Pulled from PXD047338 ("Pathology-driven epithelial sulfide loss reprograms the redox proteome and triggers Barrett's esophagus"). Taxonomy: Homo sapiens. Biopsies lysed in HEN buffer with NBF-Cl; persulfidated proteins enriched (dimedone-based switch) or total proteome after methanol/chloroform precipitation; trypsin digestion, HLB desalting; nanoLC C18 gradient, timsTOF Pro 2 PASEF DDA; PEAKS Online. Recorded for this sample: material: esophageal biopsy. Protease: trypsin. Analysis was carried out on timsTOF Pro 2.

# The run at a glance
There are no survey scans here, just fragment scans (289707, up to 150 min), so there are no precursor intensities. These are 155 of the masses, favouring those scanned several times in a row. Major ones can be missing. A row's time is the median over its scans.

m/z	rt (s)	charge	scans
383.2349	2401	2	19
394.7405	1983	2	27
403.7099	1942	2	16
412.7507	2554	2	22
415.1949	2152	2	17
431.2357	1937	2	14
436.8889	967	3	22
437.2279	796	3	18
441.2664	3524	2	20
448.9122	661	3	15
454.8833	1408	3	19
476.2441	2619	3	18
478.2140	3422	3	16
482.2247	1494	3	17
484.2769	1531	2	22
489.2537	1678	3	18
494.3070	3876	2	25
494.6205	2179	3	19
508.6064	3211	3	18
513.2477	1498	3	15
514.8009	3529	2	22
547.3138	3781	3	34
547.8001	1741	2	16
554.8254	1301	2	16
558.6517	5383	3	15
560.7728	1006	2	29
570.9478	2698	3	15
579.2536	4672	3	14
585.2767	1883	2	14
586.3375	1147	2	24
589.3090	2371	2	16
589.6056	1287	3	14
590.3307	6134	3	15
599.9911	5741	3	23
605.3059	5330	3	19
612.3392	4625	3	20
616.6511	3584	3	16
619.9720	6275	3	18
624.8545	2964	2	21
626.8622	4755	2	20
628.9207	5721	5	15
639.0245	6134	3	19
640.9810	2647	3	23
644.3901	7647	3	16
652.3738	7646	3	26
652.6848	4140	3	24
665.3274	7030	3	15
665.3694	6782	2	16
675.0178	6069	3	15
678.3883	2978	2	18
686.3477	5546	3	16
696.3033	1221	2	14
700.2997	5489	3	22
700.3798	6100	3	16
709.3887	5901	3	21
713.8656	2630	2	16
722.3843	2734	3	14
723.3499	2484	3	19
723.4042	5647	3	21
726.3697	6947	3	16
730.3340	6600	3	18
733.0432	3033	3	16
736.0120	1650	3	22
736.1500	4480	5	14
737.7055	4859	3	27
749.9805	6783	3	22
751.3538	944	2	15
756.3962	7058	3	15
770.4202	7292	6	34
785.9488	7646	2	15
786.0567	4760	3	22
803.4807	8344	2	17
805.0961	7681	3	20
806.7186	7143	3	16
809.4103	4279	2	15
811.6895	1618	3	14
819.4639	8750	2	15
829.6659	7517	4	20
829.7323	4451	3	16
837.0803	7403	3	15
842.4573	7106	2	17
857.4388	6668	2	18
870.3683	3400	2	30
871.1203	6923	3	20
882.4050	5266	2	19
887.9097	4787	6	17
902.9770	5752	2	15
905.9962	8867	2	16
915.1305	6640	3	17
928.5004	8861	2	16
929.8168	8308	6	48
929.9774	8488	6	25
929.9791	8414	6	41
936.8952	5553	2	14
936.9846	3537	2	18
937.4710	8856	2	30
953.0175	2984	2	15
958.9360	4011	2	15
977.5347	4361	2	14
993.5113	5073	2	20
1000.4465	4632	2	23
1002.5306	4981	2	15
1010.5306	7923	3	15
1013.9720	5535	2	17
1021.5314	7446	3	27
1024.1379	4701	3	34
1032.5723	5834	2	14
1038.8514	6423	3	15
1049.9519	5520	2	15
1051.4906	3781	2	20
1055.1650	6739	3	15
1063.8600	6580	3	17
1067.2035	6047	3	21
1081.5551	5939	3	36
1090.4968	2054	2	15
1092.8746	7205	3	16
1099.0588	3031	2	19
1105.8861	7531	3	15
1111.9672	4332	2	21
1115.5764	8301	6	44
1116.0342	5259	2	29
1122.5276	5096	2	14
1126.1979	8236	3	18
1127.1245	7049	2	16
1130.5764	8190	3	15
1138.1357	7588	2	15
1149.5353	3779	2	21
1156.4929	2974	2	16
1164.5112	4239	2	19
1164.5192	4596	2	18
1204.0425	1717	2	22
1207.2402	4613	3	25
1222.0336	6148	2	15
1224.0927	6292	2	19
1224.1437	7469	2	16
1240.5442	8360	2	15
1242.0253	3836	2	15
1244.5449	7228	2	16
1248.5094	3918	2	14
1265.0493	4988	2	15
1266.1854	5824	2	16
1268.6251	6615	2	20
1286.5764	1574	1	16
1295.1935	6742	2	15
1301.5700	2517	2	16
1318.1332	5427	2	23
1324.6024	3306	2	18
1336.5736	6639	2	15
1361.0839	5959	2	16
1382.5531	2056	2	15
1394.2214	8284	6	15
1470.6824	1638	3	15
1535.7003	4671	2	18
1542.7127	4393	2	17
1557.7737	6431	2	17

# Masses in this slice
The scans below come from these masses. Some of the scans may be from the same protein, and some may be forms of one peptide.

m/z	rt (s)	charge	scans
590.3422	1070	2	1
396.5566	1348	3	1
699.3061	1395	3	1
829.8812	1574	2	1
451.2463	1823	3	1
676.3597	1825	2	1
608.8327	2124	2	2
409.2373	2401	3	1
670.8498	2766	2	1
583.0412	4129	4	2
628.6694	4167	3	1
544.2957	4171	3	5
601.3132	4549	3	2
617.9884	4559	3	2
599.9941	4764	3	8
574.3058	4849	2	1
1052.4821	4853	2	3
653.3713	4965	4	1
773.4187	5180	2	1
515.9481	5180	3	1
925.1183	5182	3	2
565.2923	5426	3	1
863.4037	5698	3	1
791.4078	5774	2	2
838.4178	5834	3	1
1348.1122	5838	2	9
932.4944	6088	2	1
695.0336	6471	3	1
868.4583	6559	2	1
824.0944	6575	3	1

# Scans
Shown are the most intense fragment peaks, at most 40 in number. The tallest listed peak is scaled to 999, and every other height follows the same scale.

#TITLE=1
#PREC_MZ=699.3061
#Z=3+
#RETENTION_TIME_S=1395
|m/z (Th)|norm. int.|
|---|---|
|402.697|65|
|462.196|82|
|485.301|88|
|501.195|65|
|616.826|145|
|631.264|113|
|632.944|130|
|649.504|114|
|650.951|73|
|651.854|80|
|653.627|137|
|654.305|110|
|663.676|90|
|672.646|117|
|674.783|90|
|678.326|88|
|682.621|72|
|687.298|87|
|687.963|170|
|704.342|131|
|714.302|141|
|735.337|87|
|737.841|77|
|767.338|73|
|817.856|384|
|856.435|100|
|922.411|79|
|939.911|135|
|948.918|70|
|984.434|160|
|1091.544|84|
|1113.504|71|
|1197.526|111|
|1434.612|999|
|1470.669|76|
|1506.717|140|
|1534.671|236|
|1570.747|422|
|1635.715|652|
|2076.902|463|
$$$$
Peak annotations: 1113.504 -> y9, 1434.612 -> y12, 767.338 -> y13++, 817.856 -> y14++, 462.196 -> b4, 735.337 -> y13-CH4SO++, 939.911 -> y16-NH3++
Candidates, best first:
  EANFTVSSM(ox)HGDM(ox)PQKER | 60%
From: Eukaryotic initiation factor 4A-III (EIF4A3, P38919), if the peptide is right

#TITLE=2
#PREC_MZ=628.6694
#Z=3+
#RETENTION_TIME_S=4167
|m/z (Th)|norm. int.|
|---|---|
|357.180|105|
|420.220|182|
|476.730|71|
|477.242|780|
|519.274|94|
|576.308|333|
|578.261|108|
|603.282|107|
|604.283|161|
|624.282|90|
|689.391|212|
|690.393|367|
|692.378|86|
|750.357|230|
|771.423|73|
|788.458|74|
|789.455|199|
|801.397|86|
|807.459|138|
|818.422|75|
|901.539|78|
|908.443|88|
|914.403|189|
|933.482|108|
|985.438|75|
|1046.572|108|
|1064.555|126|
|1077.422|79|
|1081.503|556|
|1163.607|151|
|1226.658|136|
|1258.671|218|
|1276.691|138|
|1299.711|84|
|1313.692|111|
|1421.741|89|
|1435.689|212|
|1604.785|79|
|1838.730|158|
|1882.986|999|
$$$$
Peak annotations: 420.220 -> y4, 477.242 -> y5, 576.308 -> y6, 689.391 -> y7, 788.458 -> y8, 901.539 -> y9, 771.423 -> y8-NH3, 357.180 -> b6-H2O++
Candidates, best first:
  M(ox)DKAK(fo)IHDIVLVGGSTR | 15%
  (fo)-M(ox)DKAKIHDIVLVGGSTR | 10%
  M(ox)DK(fo)AKIHDIVLVGGSTR | 10%
Same sequence; the site is what is uncertain.
From: Heat shock 70 kDa protein 1-like (HSPA1L, P34931), if the peptide is right

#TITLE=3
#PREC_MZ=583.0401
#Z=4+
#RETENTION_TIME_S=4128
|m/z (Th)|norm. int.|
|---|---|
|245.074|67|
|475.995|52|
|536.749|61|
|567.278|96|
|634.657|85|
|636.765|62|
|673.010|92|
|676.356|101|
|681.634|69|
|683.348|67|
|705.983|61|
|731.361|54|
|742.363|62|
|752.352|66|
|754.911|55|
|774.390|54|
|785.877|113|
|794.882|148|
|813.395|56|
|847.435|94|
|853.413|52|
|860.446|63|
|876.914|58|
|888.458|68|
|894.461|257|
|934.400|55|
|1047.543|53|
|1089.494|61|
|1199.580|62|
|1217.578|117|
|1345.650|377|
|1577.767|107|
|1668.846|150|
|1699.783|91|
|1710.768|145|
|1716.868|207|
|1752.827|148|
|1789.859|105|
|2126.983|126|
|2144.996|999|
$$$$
Peak annotations: 683.348 -> y5, 1089.494 -> y8, 1217.578 -> y9, 794.882 -> y12++, 2144.996 -> y17, 742.363 -> b13++, 1199.580 -> y9-H2O, 785.877 -> y12-H2O++, 1699.783 -> y13-NH3, 2126.983 -> y17-H2O
Candidates, best first:
  ALEDLAQELEKENYHDQKR | 90%
From: Spectrin beta chain, erythrocytic (SPTB, P11277)

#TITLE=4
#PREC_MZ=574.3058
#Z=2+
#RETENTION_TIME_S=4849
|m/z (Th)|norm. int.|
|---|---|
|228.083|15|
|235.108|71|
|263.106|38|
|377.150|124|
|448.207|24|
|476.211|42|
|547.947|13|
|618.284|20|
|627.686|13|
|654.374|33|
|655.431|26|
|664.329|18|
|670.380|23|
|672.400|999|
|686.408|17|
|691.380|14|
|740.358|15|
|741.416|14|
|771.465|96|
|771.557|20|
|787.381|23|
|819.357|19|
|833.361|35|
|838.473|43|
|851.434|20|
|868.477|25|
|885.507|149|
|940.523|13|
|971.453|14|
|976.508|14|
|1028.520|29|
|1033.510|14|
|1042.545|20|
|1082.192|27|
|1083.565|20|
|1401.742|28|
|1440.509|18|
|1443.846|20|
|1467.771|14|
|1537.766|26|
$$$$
Peak annotations: 672.400 -> y6, 771.465 -> y7, 885.507 -> y8, 263.106 -> b2, 377.150 -> b3, 476.211 -> b4, 868.477 -> y8-NH3, 235.108 -> a2
Candidates, best first:
  DFNVPLSISR | 90%
From: PDZ and LIM domain protein 7 (PDLIM7, Q9NR12)

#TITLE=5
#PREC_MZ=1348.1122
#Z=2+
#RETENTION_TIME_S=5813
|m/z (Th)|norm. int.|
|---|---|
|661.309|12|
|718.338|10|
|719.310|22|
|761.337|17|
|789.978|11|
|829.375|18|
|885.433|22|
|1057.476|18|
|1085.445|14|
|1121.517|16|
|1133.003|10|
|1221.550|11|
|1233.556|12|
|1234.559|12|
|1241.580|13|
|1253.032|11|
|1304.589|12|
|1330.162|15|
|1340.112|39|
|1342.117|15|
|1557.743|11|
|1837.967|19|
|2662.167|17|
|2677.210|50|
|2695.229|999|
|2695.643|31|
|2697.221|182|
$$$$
Peak annotations: 661.309 -> y5, 718.338 -> y6, 1233.556 -> y11, 1241.580 -> y22++, 1557.743 -> y14-CH4SO, 1057.476 -> b10-NH3, 1234.559 -> y11 isotope
Candidates, best first:
  VNAFNQDITALM(ox)QGEETVGEEDIR | 60%
From: Interferon-induced GTP-binding protein Mx1 (MX1, P20591), if the peptide is right

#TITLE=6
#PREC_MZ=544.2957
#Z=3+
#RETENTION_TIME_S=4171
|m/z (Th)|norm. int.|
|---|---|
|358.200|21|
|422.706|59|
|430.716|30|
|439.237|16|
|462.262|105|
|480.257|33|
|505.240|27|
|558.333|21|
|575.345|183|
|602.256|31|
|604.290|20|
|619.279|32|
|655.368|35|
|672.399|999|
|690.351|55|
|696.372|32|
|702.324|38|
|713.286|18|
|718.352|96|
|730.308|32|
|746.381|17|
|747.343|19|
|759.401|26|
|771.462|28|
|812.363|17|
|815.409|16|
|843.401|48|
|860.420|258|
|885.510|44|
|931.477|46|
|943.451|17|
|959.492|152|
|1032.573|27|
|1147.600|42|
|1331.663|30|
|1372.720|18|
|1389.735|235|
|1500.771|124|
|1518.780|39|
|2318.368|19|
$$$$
Relative to scan 4, this peptide measures about 483.27 Da heavier. Recurring here: scan 4's y6, y7 and y8. Shifted by that mass: scan 4's b2 to 746.381 (b7 here), b3 to 860.420 (b8 here), b4 to 959.492 (b9 here).
Peak annotations: 462.262 -> y4, 575.345 -> y5, 672.399 -> y6, 771.462 -> y7, 885.510 -> y8, 1032.573 -> y9, 1147.600 -> y10, 1389.735 -> y13, 759.401 -> y14++, 746.381 -> b7, 860.420 -> b8, 430.716 -> b8++, 959.492 -> b9, 358.200 -> y3-NH3, 655.368 -> y6-NH3, 1372.720 -> y13-NH3, 1500.771 -> y14-NH3, 843.401 -> b8-NH3, 505.240 -> int. KDFN
Candidates, best first:
  LQGGKDFNVPLSISR | 99%
From: PDZ and LIM domain protein 7 (PDLIM7, Q9NR12)

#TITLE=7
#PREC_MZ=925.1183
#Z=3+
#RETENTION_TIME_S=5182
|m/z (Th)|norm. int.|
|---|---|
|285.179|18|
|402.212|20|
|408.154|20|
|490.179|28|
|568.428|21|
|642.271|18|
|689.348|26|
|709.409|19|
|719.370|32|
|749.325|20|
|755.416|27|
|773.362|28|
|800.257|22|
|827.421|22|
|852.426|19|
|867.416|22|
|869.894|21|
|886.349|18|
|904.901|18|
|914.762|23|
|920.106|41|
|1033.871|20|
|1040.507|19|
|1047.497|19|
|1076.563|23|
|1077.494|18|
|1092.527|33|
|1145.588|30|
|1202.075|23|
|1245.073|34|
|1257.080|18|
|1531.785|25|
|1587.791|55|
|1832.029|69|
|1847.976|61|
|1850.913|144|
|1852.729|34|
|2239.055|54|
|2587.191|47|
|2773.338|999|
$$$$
Peak annotations: 852.426 -> y15++, 2239.055 -> y19, 1245.073 -> y21++, 1257.080 -> b22++, 1047.497 -> y18-NH3++, 2773.338 -> precursor
Candidates, best first:
  GKVSYQDYEIEISDASEVEKEINK | 60%
From: Interferon-induced GTP-binding protein Mx1 (MX1, P20591), if the peptide is right

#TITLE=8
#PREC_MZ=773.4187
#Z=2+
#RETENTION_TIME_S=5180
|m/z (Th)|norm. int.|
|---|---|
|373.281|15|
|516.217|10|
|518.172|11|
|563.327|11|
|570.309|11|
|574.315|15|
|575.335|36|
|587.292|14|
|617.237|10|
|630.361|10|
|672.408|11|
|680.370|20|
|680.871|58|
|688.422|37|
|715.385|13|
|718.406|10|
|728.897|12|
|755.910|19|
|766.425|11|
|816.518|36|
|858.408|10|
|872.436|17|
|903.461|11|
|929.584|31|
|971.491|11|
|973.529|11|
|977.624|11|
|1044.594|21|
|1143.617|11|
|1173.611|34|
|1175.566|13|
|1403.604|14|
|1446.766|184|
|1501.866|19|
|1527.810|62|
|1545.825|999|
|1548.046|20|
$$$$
Peak annotations: 373.281 -> y3, 575.335 -> y5, 688.422 -> y6, 816.518 -> y7, 680.370 -> y12++, 1446.766 -> y13, 617.237 -> b6, 858.408 -> b8, 971.491 -> b9, 587.292 -> b11++, 715.385 -> y13-NH3++, 1545.825 -> precursor
Candidates, best first:
  VSADEDLKLSDLLK | 99%
From: Sorting nexin-6 (SNX6, Q9UNH7)

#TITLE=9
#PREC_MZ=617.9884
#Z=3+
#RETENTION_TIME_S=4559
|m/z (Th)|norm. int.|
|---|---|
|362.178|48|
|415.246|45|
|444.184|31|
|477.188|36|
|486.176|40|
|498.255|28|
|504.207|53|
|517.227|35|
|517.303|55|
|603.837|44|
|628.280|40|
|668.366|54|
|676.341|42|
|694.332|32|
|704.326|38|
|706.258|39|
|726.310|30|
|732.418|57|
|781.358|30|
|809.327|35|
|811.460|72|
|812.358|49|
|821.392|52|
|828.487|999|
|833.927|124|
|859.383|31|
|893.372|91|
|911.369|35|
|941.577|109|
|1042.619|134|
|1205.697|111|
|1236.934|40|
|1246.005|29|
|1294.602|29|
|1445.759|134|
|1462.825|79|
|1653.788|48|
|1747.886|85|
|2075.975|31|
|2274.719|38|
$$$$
Peak annotations: 517.303 -> y4, 828.487 -> y7, 941.577 -> y8, 1042.619 -> y9, 1205.697 -> y10, 833.927 -> y14++, 911.369 -> b8, 811.460 -> y7-NH3, 1445.759 -> y12-NH3, 893.372 -> b8-H2O
Candidates, best first:
  NAGFQEYTIPITVKDR | 90%
From: Desmocollin-3 (DSC3, Q14574), a common contaminant

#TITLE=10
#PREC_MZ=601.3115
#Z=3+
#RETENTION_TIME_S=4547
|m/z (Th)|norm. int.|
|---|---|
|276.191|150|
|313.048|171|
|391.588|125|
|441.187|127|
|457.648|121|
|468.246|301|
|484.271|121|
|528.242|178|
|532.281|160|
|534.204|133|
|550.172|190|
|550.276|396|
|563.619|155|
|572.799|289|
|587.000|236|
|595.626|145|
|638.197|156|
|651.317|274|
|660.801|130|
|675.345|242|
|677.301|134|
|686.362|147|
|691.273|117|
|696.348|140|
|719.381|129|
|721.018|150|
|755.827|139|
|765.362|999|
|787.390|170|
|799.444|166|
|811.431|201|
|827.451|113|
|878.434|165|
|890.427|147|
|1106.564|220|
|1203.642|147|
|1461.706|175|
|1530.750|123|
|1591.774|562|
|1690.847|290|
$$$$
Peak annotations: 550.276 -> y4, 651.317 -> y5, 765.362 -> y6, 878.434 -> y7, 1106.564 -> y9, 675.345 -> y11++, 811.431 -> b7, 719.381 -> b13++, 1461.706 -> y12-NH3, 787.390 -> y13-H2O++
Candidates, best first:
  IPIEDKDLINTANW(kyn)R | 85%
From: Desmocollin-3 (DSC3, Q14574), a common contaminant

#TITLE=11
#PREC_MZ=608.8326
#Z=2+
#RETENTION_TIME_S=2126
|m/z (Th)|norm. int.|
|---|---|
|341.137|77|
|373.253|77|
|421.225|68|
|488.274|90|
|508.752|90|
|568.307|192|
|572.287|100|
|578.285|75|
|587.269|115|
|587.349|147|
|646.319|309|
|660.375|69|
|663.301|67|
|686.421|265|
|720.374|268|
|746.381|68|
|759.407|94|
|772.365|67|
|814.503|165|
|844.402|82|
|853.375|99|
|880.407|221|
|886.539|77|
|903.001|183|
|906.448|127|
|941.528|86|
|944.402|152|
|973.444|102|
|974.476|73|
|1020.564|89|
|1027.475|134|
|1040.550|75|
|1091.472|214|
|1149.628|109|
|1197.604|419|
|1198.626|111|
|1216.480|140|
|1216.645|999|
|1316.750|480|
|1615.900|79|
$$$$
Peak annotations: 373.253 -> y3, 488.274 -> y4, 587.349 -> y5, 686.421 -> y6, 814.503 -> y7, 844.402 -> b8, 1040.550 -> y9-H2O, 1216.645 -> precursor
Candidates, best first:
  GTEDKVVDVVR | 90%
From: Interferon-induced GTP-binding protein Mx1 (MX1, P20591)

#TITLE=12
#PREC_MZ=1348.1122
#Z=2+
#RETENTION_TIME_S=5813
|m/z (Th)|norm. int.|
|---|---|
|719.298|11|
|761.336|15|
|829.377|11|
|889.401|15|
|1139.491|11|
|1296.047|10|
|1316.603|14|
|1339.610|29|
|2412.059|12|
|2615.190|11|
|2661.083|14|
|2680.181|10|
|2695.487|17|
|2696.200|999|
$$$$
Peak annotations: 1339.610 -> precursor-NH3++
Candidates, best first:
  VNAFNQDITALM(ox)QGEETVGEEDIR | 60%
From: Interferon-induced GTP-binding protein Mx1 (MX1, P20591), if the peptide is right

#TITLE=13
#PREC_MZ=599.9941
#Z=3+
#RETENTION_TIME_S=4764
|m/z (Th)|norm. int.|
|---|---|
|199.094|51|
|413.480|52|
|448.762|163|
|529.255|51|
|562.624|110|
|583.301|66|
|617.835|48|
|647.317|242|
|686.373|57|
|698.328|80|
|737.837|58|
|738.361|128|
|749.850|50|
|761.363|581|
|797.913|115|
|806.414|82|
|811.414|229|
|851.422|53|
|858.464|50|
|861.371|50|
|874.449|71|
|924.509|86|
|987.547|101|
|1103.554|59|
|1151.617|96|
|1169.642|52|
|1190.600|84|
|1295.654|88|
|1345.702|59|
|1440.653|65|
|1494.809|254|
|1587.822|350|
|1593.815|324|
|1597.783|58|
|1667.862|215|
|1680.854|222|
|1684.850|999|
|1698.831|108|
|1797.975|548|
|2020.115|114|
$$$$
Peak annotations: 647.317 -> y5, 761.363 -> y6, 874.449 -> y7, 987.547 -> y8, 1345.702 -> y11, 1587.822 -> y13, 1684.850 -> y14, 811.414 -> b7, 924.509 -> b8, 1151.617 -> b10, 529.255 -> y4-NH3, 1667.862 -> y14-NH3, 617.835 -> b11-H2O++, 583.301 -> int. PIEDK, 698.328 -> int. PIEDKD
Candidates, best first:
  IPIEDKDLINTANWR | 90%
From: Desmocollin-3 (DSC3, Q14574), a common contaminant

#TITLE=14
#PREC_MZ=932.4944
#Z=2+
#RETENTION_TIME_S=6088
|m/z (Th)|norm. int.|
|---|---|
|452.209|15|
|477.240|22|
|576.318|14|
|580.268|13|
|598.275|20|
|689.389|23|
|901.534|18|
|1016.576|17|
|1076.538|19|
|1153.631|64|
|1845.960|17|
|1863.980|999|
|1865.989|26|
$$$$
Peak annotations: 477.240 -> y5, 576.318 -> y6, 689.389 -> y7, 901.534 -> y9, 1016.576 -> y10, 1153.631 -> y11
Candidates, best first:
  MDKAKIHDIVLVGGSTR plus an aluminium ion in place of three protons (+23.958 Da), site not determined | 40%
From: Heat shock 70 kDa protein 1-like (HSPA1L, P34931), if the peptide is right

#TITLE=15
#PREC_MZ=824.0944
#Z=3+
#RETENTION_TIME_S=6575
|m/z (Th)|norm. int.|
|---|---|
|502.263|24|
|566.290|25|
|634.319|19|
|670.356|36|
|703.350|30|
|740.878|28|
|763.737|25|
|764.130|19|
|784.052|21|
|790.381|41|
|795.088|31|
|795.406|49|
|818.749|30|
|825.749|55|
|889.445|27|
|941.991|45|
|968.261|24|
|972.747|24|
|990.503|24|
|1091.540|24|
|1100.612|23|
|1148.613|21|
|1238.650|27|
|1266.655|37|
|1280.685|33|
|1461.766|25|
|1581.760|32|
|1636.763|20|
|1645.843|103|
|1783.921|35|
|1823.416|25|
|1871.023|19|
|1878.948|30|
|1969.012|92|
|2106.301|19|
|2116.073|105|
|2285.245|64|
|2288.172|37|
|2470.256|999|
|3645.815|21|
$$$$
Peak annotations: 566.290 -> y4, 703.350 -> y5, 790.381 -> y6, 889.445 -> y7, 990.503 -> y8, 1091.540 -> y9, 1461.766 -> y13, 1645.843 -> y15, 1969.012 -> y18, 2116.073 -> y19, 502.263 -> b5, 1266.655 -> b13, 670.356 -> b7-H2O, 1238.650 -> a13, 2470.256 -> precursor
Candidates, best first:
  SPGLFSVHPSTGVITTVSHYLDR | 99%
From: Desmocollin-3 (DSC3, Q14574), a common contaminant

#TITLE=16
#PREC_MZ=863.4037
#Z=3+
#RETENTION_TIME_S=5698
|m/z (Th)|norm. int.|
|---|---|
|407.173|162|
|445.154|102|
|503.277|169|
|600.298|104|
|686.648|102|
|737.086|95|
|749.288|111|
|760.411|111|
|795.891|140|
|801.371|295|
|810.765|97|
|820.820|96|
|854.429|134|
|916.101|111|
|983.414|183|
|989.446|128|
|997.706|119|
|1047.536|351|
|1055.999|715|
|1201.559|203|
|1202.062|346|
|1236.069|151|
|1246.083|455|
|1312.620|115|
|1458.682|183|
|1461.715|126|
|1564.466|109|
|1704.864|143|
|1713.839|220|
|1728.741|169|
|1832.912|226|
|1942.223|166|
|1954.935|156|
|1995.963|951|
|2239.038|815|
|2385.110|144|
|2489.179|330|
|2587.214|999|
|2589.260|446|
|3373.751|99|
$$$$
Peak annotations: 503.277 -> y4, 760.411 -> y6, 1461.715 -> y13, 795.891 -> y14++, 1832.912 -> y16, 1995.963 -> y17, 1055.999 -> y18++, 2239.038 -> y19, 1201.559 -> y20++, 801.371 -> y20+++, 2489.179 -> y21, 2385.110 -> y20-NH3, 1236.069 -> y21-H2O++, 1202.062 -> y20++ isotope
Candidates, best first:
  VSYQDYEIEISDASEVEKEINK | 90%
From: Interferon-induced GTP-binding protein Mx1 (MX1, P20591)

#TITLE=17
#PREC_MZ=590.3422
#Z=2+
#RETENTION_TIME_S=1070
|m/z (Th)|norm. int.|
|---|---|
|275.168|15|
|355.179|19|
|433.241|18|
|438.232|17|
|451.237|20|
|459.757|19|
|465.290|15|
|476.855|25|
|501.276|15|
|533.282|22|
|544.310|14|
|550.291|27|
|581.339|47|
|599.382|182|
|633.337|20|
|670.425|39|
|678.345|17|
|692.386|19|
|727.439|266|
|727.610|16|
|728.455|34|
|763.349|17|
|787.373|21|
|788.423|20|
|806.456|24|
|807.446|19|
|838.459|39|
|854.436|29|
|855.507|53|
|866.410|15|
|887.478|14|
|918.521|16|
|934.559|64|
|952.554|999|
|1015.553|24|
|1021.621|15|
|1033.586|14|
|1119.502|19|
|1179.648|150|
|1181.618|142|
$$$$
Peak annotations: 275.168 -> y2, 599.382 -> y5, 670.425 -> y6, 727.439 -> y7, 855.507 -> y8, 952.554 -> y9, 678.345 -> b7, 1033.586 -> b10, 838.459 -> y8-NH3, 1015.553 -> b10-H2O, 581.339 -> precursor-H2O++, 550.291 -> int. PQGAPV
Candidates, best first:
  NIPQGAPVKQK | 99%
From: NAD(P) transhydrogenase, mitochondrial (NNT, Q13423)

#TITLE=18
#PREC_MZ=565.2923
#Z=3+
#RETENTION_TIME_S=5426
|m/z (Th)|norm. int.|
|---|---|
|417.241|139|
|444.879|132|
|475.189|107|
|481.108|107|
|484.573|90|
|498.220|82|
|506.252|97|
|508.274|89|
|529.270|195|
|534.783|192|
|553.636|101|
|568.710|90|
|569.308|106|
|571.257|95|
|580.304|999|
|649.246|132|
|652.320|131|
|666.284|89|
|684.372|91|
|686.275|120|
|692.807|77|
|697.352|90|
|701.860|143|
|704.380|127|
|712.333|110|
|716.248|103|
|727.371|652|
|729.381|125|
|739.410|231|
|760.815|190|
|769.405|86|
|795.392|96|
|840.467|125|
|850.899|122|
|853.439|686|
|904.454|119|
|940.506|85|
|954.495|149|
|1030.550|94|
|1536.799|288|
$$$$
Peak annotations: 417.241 -> y3, 580.304 -> y4, 727.371 -> y5, 840.467 -> y6, 954.495 -> y7, 1536.799 -> y12, 529.270 -> b5, 739.410 -> b7, 853.439 -> b8
Candidates, best first:
  GVDKEPLNLFYIER via the M+1 peak | 80%
  GVDKEPLN(deam)LFYIER | 5%
The extra dalton could be deamidation or an isotope peak.
From: Desmocollin-3 (DSC3, Q14574), a common contaminant

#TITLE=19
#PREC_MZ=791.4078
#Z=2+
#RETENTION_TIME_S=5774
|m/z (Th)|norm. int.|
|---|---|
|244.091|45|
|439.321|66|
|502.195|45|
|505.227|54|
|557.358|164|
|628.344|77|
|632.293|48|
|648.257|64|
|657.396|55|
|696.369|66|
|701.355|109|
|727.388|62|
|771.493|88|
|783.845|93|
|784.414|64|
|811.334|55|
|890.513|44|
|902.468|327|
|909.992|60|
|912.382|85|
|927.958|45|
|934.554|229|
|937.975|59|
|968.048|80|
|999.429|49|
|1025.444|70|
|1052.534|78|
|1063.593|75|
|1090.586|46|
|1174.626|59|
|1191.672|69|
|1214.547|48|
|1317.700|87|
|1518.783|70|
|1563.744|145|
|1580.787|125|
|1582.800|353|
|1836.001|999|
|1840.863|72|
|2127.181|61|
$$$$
Peak annotations: 557.358 -> y5, 771.493 -> y7, 934.554 -> y8, 1063.593 -> y9, 1191.672 -> y10, 244.091 -> b3, 648.257 -> b6, 811.334 -> b7, 912.382 -> b8, 1025.444 -> b9, 1174.626 -> y10-NH3, 502.195 -> b5-NH3
Candidates, best first:
  N(deam)AGFQEYTIPITVK | 95%
From: Desmocollin-3 (DSC3, Q14574), a common contaminant

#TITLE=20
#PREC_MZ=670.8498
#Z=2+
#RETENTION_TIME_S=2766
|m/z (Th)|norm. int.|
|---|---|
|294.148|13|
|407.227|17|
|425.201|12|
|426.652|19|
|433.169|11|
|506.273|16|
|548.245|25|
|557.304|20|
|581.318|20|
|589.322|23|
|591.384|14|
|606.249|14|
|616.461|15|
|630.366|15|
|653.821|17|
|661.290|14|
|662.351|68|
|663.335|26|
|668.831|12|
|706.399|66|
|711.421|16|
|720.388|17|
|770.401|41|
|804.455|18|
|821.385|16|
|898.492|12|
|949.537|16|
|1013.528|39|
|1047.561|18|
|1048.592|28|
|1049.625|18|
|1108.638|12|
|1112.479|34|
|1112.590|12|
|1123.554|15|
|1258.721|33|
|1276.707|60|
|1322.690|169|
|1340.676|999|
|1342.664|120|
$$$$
Peak annotations: 294.148 -> y2, 407.227 -> y3, 770.401 -> y6, 898.492 -> y7, 1013.528 -> y8, 1112.590 -> y9, 821.385 -> b7, 1047.561 -> b9, 589.322 -> y5-H2O, 1048.592 -> y9-CH4SO, 425.201 -> b4-H2O, 662.351 -> precursor-NH3++
Candidates, best first:
  EVVDKYSLIM(ox)K | 90%
From: Desmocollin-3 (DSC3, Q14574), a common contaminant

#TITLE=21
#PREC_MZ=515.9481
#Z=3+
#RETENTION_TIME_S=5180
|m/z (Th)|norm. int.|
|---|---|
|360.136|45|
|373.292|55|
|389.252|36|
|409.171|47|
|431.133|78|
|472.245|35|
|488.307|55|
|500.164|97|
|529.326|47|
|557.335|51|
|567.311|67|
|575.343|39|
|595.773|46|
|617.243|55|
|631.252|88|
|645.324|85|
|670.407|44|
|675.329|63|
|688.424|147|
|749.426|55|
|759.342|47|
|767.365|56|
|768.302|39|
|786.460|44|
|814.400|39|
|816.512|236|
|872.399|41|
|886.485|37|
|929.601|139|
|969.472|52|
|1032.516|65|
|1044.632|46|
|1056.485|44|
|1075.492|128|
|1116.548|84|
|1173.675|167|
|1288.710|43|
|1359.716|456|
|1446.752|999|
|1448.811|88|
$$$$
The same neutral mass as scan 8, at another charge and at about the same time. Shared peaks include that scan's b6, y5, y6, y7 and y13.
Peak annotations: 488.307 -> y4, 575.343 -> y5, 688.424 -> y6, 816.512 -> y7, 929.601 -> y8, 1044.632 -> y9, 1173.675 -> y10, 1288.710 -> y11, 1359.716 -> y12, 1446.752 -> y13, 617.243 -> b6, 557.335 -> y5-H2O, 670.407 -> y6-H2O
Candidates, best first:
  VSADEDLKLSDLLK | 99%
From: Sorting nexin-6 (SNX6, Q9UNH7)

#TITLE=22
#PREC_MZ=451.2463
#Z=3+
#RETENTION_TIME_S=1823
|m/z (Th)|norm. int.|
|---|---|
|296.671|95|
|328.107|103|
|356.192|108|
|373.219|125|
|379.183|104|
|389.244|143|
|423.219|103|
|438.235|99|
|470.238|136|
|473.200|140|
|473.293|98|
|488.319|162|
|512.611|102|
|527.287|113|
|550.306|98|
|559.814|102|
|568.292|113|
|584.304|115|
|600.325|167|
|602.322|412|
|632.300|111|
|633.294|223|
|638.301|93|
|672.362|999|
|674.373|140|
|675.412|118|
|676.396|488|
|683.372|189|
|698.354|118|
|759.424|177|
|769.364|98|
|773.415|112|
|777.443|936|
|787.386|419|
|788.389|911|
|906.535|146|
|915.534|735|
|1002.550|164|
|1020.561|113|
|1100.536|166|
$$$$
Peak annotations: 389.244 -> y3, 488.319 -> y4, 676.396 -> y6, 777.443 -> y7, 1020.561 -> y9, 759.424 -> y7-H2O, 1002.550 -> y9-H2O, 550.306 -> y10-H2O++
Candidates, best first:
  YAPDKTSTVLTR | 90%
From: PDZ and LIM domain protein 7 (PDLIM7, Q9NR12)

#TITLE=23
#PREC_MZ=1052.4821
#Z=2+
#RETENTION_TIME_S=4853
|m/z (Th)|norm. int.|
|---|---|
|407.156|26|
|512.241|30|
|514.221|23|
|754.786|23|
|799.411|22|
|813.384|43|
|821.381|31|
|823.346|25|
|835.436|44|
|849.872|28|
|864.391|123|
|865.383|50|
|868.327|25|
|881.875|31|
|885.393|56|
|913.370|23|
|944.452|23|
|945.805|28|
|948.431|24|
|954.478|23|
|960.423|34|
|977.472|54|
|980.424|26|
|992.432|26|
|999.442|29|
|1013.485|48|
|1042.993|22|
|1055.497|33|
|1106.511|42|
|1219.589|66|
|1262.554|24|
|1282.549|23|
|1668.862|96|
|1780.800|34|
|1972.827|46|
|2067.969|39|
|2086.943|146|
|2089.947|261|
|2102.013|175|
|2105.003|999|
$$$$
Peak annotations: 864.391 -> y8, 977.472 -> y9, 1106.511 -> y10, 1219.589 -> y11, 868.327 -> b7-NH3, 980.424 -> b8-H2O
Candidates, best first:
  VSYQDYEIEISDASEVEK | 60%
From: Interferon-induced GTP-binding protein Mx1 (MX1, P20591), if the peptide is right

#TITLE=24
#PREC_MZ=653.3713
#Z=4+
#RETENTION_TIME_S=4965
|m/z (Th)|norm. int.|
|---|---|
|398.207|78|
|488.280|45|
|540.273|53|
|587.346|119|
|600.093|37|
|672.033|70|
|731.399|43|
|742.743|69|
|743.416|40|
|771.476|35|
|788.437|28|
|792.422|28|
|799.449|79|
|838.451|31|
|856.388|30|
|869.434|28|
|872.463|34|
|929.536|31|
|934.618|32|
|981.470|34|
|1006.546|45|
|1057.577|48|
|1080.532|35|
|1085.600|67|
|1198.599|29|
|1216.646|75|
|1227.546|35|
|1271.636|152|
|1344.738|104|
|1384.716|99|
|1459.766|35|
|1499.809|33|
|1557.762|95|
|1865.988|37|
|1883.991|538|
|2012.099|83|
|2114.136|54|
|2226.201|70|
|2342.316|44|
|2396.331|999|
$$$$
Peak annotations: 488.280 -> y4, 587.346 -> y5, 929.536 -> y8, 1216.646 -> y11, 1344.738 -> y12, 1459.766 -> y13, 1883.991 -> y17, 2012.099 -> y18, 1006.546 -> y18++, 2226.201 -> y20, 742.743 -> y20+++, 2396.331 -> y22, 799.449 -> y22+++, 1865.988 -> y17-H2O
Candidates, best first:
  TIGILTKPDLVDKGTEDKVVDVVR | 90%
From: Interferon-induced GTP-binding protein Mx1 (MX1, P20591)

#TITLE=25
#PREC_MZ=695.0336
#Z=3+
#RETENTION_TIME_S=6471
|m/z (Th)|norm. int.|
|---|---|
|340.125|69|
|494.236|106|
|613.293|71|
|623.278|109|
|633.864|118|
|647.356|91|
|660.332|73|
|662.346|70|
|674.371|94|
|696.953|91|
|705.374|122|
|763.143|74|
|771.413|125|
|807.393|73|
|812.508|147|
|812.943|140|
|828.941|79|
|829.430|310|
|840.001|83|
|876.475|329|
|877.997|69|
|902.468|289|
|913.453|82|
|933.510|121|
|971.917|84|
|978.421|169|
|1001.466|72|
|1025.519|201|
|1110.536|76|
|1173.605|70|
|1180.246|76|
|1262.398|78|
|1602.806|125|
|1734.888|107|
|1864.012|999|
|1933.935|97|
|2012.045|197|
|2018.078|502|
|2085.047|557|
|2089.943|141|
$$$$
Peak annotations: no assignments
Candidates, best first: no confident match

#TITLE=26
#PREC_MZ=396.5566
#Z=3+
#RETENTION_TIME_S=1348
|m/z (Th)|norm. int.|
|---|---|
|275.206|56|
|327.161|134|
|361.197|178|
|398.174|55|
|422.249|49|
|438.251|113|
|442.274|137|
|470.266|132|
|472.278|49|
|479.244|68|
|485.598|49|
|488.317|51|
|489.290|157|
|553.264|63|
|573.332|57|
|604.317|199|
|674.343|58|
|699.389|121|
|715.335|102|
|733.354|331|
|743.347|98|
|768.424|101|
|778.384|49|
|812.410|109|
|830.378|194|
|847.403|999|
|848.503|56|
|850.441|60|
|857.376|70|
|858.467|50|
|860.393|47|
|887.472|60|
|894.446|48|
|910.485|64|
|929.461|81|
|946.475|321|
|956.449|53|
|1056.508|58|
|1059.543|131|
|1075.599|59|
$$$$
Peak annotations: 361.197 -> y2, 489.290 -> y3, 604.317 -> y4, 733.354 -> y5, 847.403 -> y6, 946.475 -> y7, 1059.543 -> y8, 830.378 -> y6-NH3
Candidates, best first:
  KLVNEDKWR | 99%
From: Interferon-induced GTP-binding protein Mx1 (MX1, P20591)

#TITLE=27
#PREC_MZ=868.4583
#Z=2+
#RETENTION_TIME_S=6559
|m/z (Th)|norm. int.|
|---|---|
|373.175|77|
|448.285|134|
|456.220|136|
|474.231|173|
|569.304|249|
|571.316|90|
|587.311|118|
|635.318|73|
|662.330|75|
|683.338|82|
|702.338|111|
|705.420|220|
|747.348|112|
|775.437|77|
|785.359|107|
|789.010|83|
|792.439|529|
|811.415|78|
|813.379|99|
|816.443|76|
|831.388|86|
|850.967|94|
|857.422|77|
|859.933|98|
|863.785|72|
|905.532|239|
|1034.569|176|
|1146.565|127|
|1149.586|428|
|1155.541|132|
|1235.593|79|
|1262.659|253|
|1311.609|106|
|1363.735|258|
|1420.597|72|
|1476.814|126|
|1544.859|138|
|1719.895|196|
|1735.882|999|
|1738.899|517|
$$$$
Peak annotations: 448.285 -> y4, 705.420 -> y7, 792.439 -> y8, 905.532 -> y9, 1034.569 -> y10, 1149.586 -> y11, 1262.659 -> y12, 1363.735 -> y13, 1476.814 -> y14, 474.231 -> b4, 587.311 -> b5, 702.338 -> b6, 831.388 -> b7, 456.220 -> b4-H2O, 569.304 -> b5-H2O, 813.379 -> b7-H2O, 859.933 -> precursor-NH3++
Candidates, best first:
  GW(ox)ITIDEISGSIITSK | 75%
From: Desmocollin-3 (DSC3, Q14574), a common contaminant, if the peptide is right

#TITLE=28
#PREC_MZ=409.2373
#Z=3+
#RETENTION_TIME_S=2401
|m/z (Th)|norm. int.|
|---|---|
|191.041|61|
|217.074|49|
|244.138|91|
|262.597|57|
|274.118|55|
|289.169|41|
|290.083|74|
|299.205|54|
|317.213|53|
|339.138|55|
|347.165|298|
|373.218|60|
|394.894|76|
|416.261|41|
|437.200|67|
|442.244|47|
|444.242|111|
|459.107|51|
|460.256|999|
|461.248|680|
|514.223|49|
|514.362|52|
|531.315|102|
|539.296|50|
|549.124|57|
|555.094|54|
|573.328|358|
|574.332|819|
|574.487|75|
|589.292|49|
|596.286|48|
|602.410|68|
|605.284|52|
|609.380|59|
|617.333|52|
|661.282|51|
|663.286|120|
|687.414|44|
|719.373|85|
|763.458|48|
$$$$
Peak annotations: 416.261 -> y3, 574.332 -> y5, 687.414 -> y6, 539.296 -> b5
Candidates, best first:
  (pyro)-QSRALLSALQR | 90%
From: Dynein heavy chain domain-containing protein 1 (DNHD1, Q96M86)

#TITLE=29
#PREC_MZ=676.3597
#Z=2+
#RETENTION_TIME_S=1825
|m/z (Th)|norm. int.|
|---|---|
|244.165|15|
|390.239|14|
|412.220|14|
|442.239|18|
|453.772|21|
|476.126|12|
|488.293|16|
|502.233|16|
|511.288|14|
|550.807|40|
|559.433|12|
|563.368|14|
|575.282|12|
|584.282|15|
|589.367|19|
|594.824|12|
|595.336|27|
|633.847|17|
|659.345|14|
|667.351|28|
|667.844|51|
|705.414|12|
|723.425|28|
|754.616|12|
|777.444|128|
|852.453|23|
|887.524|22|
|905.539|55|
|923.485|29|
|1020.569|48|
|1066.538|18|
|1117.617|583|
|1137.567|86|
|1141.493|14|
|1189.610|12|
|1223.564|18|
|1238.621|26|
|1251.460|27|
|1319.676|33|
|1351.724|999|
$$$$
Peak annotations: 589.367 -> y5, 777.444 -> y7, 905.539 -> y8, 1020.569 -> y9, 1117.617 -> y10, 594.824 -> y11++, 575.282 -> b5, 887.524 -> y8-H2O, 550.807 -> y10-NH3++, 667.351 -> precursor-H2O++, 667.844 -> precursor-NH3++, 1351.724 -> precursor, 412.220 -> int. APDK
Candidates, best first:
  YAPDKTSTVLTR | 99%
From: PDZ and LIM domain protein 7 (PDLIM7, Q9NR12)

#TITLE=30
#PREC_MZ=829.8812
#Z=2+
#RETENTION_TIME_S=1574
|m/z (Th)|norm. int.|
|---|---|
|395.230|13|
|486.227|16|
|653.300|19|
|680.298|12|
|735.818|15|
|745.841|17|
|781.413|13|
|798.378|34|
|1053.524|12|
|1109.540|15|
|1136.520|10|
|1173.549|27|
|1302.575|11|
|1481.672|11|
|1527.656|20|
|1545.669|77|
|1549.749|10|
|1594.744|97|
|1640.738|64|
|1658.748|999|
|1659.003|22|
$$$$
Peak annotations: 395.230 -> y3, 781.413 -> y6, 1173.549 -> y10, 1302.575 -> y11, 680.298 -> y12++, 1545.669 -> y14, 486.227 -> b5, 735.818 -> y13-H2O++, 1481.672 -> y14-CH4SO, 1527.656 -> y14-H2O
Candidates, best first:
  LGEGEGSM(ox)TKEEFTK | 90%
From: Sorting nexin-6 (SNX6, Q9UNH7)

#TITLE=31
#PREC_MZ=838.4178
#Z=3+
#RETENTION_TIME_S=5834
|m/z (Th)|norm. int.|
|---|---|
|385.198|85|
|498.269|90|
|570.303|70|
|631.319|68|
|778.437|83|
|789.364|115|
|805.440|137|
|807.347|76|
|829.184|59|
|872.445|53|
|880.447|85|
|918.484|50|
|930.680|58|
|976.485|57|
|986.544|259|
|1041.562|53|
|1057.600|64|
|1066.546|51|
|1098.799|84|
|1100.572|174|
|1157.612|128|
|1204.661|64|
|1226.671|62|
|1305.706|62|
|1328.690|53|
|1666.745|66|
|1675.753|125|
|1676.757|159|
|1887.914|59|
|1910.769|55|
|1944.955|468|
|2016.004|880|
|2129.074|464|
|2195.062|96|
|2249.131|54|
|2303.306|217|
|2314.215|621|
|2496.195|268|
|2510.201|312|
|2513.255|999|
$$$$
Peak annotations: 805.440 -> y7, 1887.914 -> y17, 1944.955 -> y18, 2016.004 -> y19, 2129.074 -> y20, 1100.572 -> y21++, 2314.215 -> y22, 1157.612 -> y22++, 498.269 -> b5, 789.364 -> b16-H2O++, 2513.255 -> precursor
Candidates, best first:
  AQNAIAGEGM(ox)GISHELITLEISSR | 90%
From: Interferon-induced GTP-binding protein Mx1 (MX1, P20591)

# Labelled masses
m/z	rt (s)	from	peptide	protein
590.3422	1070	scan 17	NIPQGAPVKQK	NNT
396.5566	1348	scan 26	KLVNEDKWR	MX1
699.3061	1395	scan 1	EANFTVSSM(ox)HGDM(ox)PQKER (uncertain)	EIF4A3, if the peptide is right
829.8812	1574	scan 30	LGEGEGSM(ox)TKEEFTK	SNX6
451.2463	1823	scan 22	YAPDKTSTVLTR	PDLIM7
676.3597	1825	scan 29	YAPDKTSTVLTR	PDLIM7
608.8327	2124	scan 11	GTEDKVVDVVR	MX1
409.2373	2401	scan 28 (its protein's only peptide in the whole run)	(pyro)-QSRALLSALQR	DNHD1 (rests on one peptide)
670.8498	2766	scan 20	EVVDKYSLIM(ox)K	DSC3, a contaminant
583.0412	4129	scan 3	ALEDLAQELEKENYHDQKR	SPTB
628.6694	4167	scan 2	M(ox)DKAK(fo)IHDIVLVGGSTR (only a guess)	HSPA1L, if the peptide is right
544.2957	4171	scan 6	LQGGKDFNVPLSISR	PDLIM7
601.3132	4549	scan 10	IPIEDKDLINTANW(kyn)R	DSC3, a contaminant
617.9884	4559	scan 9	NAGFQEYTIPITVKDR	DSC3, a contaminant
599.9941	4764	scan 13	IPIEDKDLINTANWR	DSC3, a contaminant
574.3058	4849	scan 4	DFNVPLSISR	PDLIM7
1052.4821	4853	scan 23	VSYQDYEIEISDASEVEK (uncertain)	MX1, if the peptide is right
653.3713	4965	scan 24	TIGILTKPDLVDKGTEDKVVDVVR	MX1
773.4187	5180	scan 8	VSADEDLKLSDLLK	SNX6
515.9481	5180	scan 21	VSADEDLKLSDLLK	SNX6
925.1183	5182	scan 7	GKVSYQDYEIEISDASEVEKEINK (uncertain)	MX1, if the peptide is right
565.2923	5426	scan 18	GVDKEPLNLFYIER via the M+1 peak (uncertain)	DSC3, a contaminant
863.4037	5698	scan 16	VSYQDYEIEISDASEVEKEINK	MX1
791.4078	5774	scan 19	N(deam)AGFQEYTIPITVK	DSC3, a contaminant
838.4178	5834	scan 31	AQNAIAGEGM(ox)GISHELITLEISSR	MX1
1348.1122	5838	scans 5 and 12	VNAFNQDITALM(ox)QGEETVGEEDIR (uncertain)	MX1, if the peptide is right
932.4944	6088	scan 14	MDKAKIHDIVLVGGSTR, carrying an aluminium ion in place of three protons (+23.958 Da) at an undetermined site (only a guess)	HSPA1L, if the peptide is right
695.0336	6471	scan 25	unknown	-
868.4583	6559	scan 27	GW(ox)ITIDEISGSIITSK (uncertain)	DSC3, a contaminant, if the peptide is right
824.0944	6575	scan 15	SPGLFSVHPSTGVITTVSHYLDR	DSC3, a contaminant

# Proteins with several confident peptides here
- Scans 4, 6, 22 and 29: 3 peptides of PDZ and LIM domain protein 7 (PDLIM7, Q9NR12). These scans cover residues 18-32 and 234-245 of its 457 residues.
- Scans 8, 21 and 30: 2 peptides of Sorting nexin-6 (SNX6, Q9UNH7). These scans cover residues 110-124 and 284-297 of its 406 residues.
- Scans 9, 10, 13, 15, 18, 19 and 20: 6 peptides of Desmocollin-3 (DSC3, Q14574), a common contaminant. These scans cover residues 177-190, 291-324, 376-390 and 640-655 of its 896 residues. Scan 27 may belong here too.
- Scans 11, 16, 24, 26 and 31: 5 peptides of Interferon-induced GTP-binding protein Mx1 (MX1, P20591). These scans cover residues 113-121, 124-169 and 242-265 of its 662 residues. Scans 5, 7, 12 and 23 may belong here too.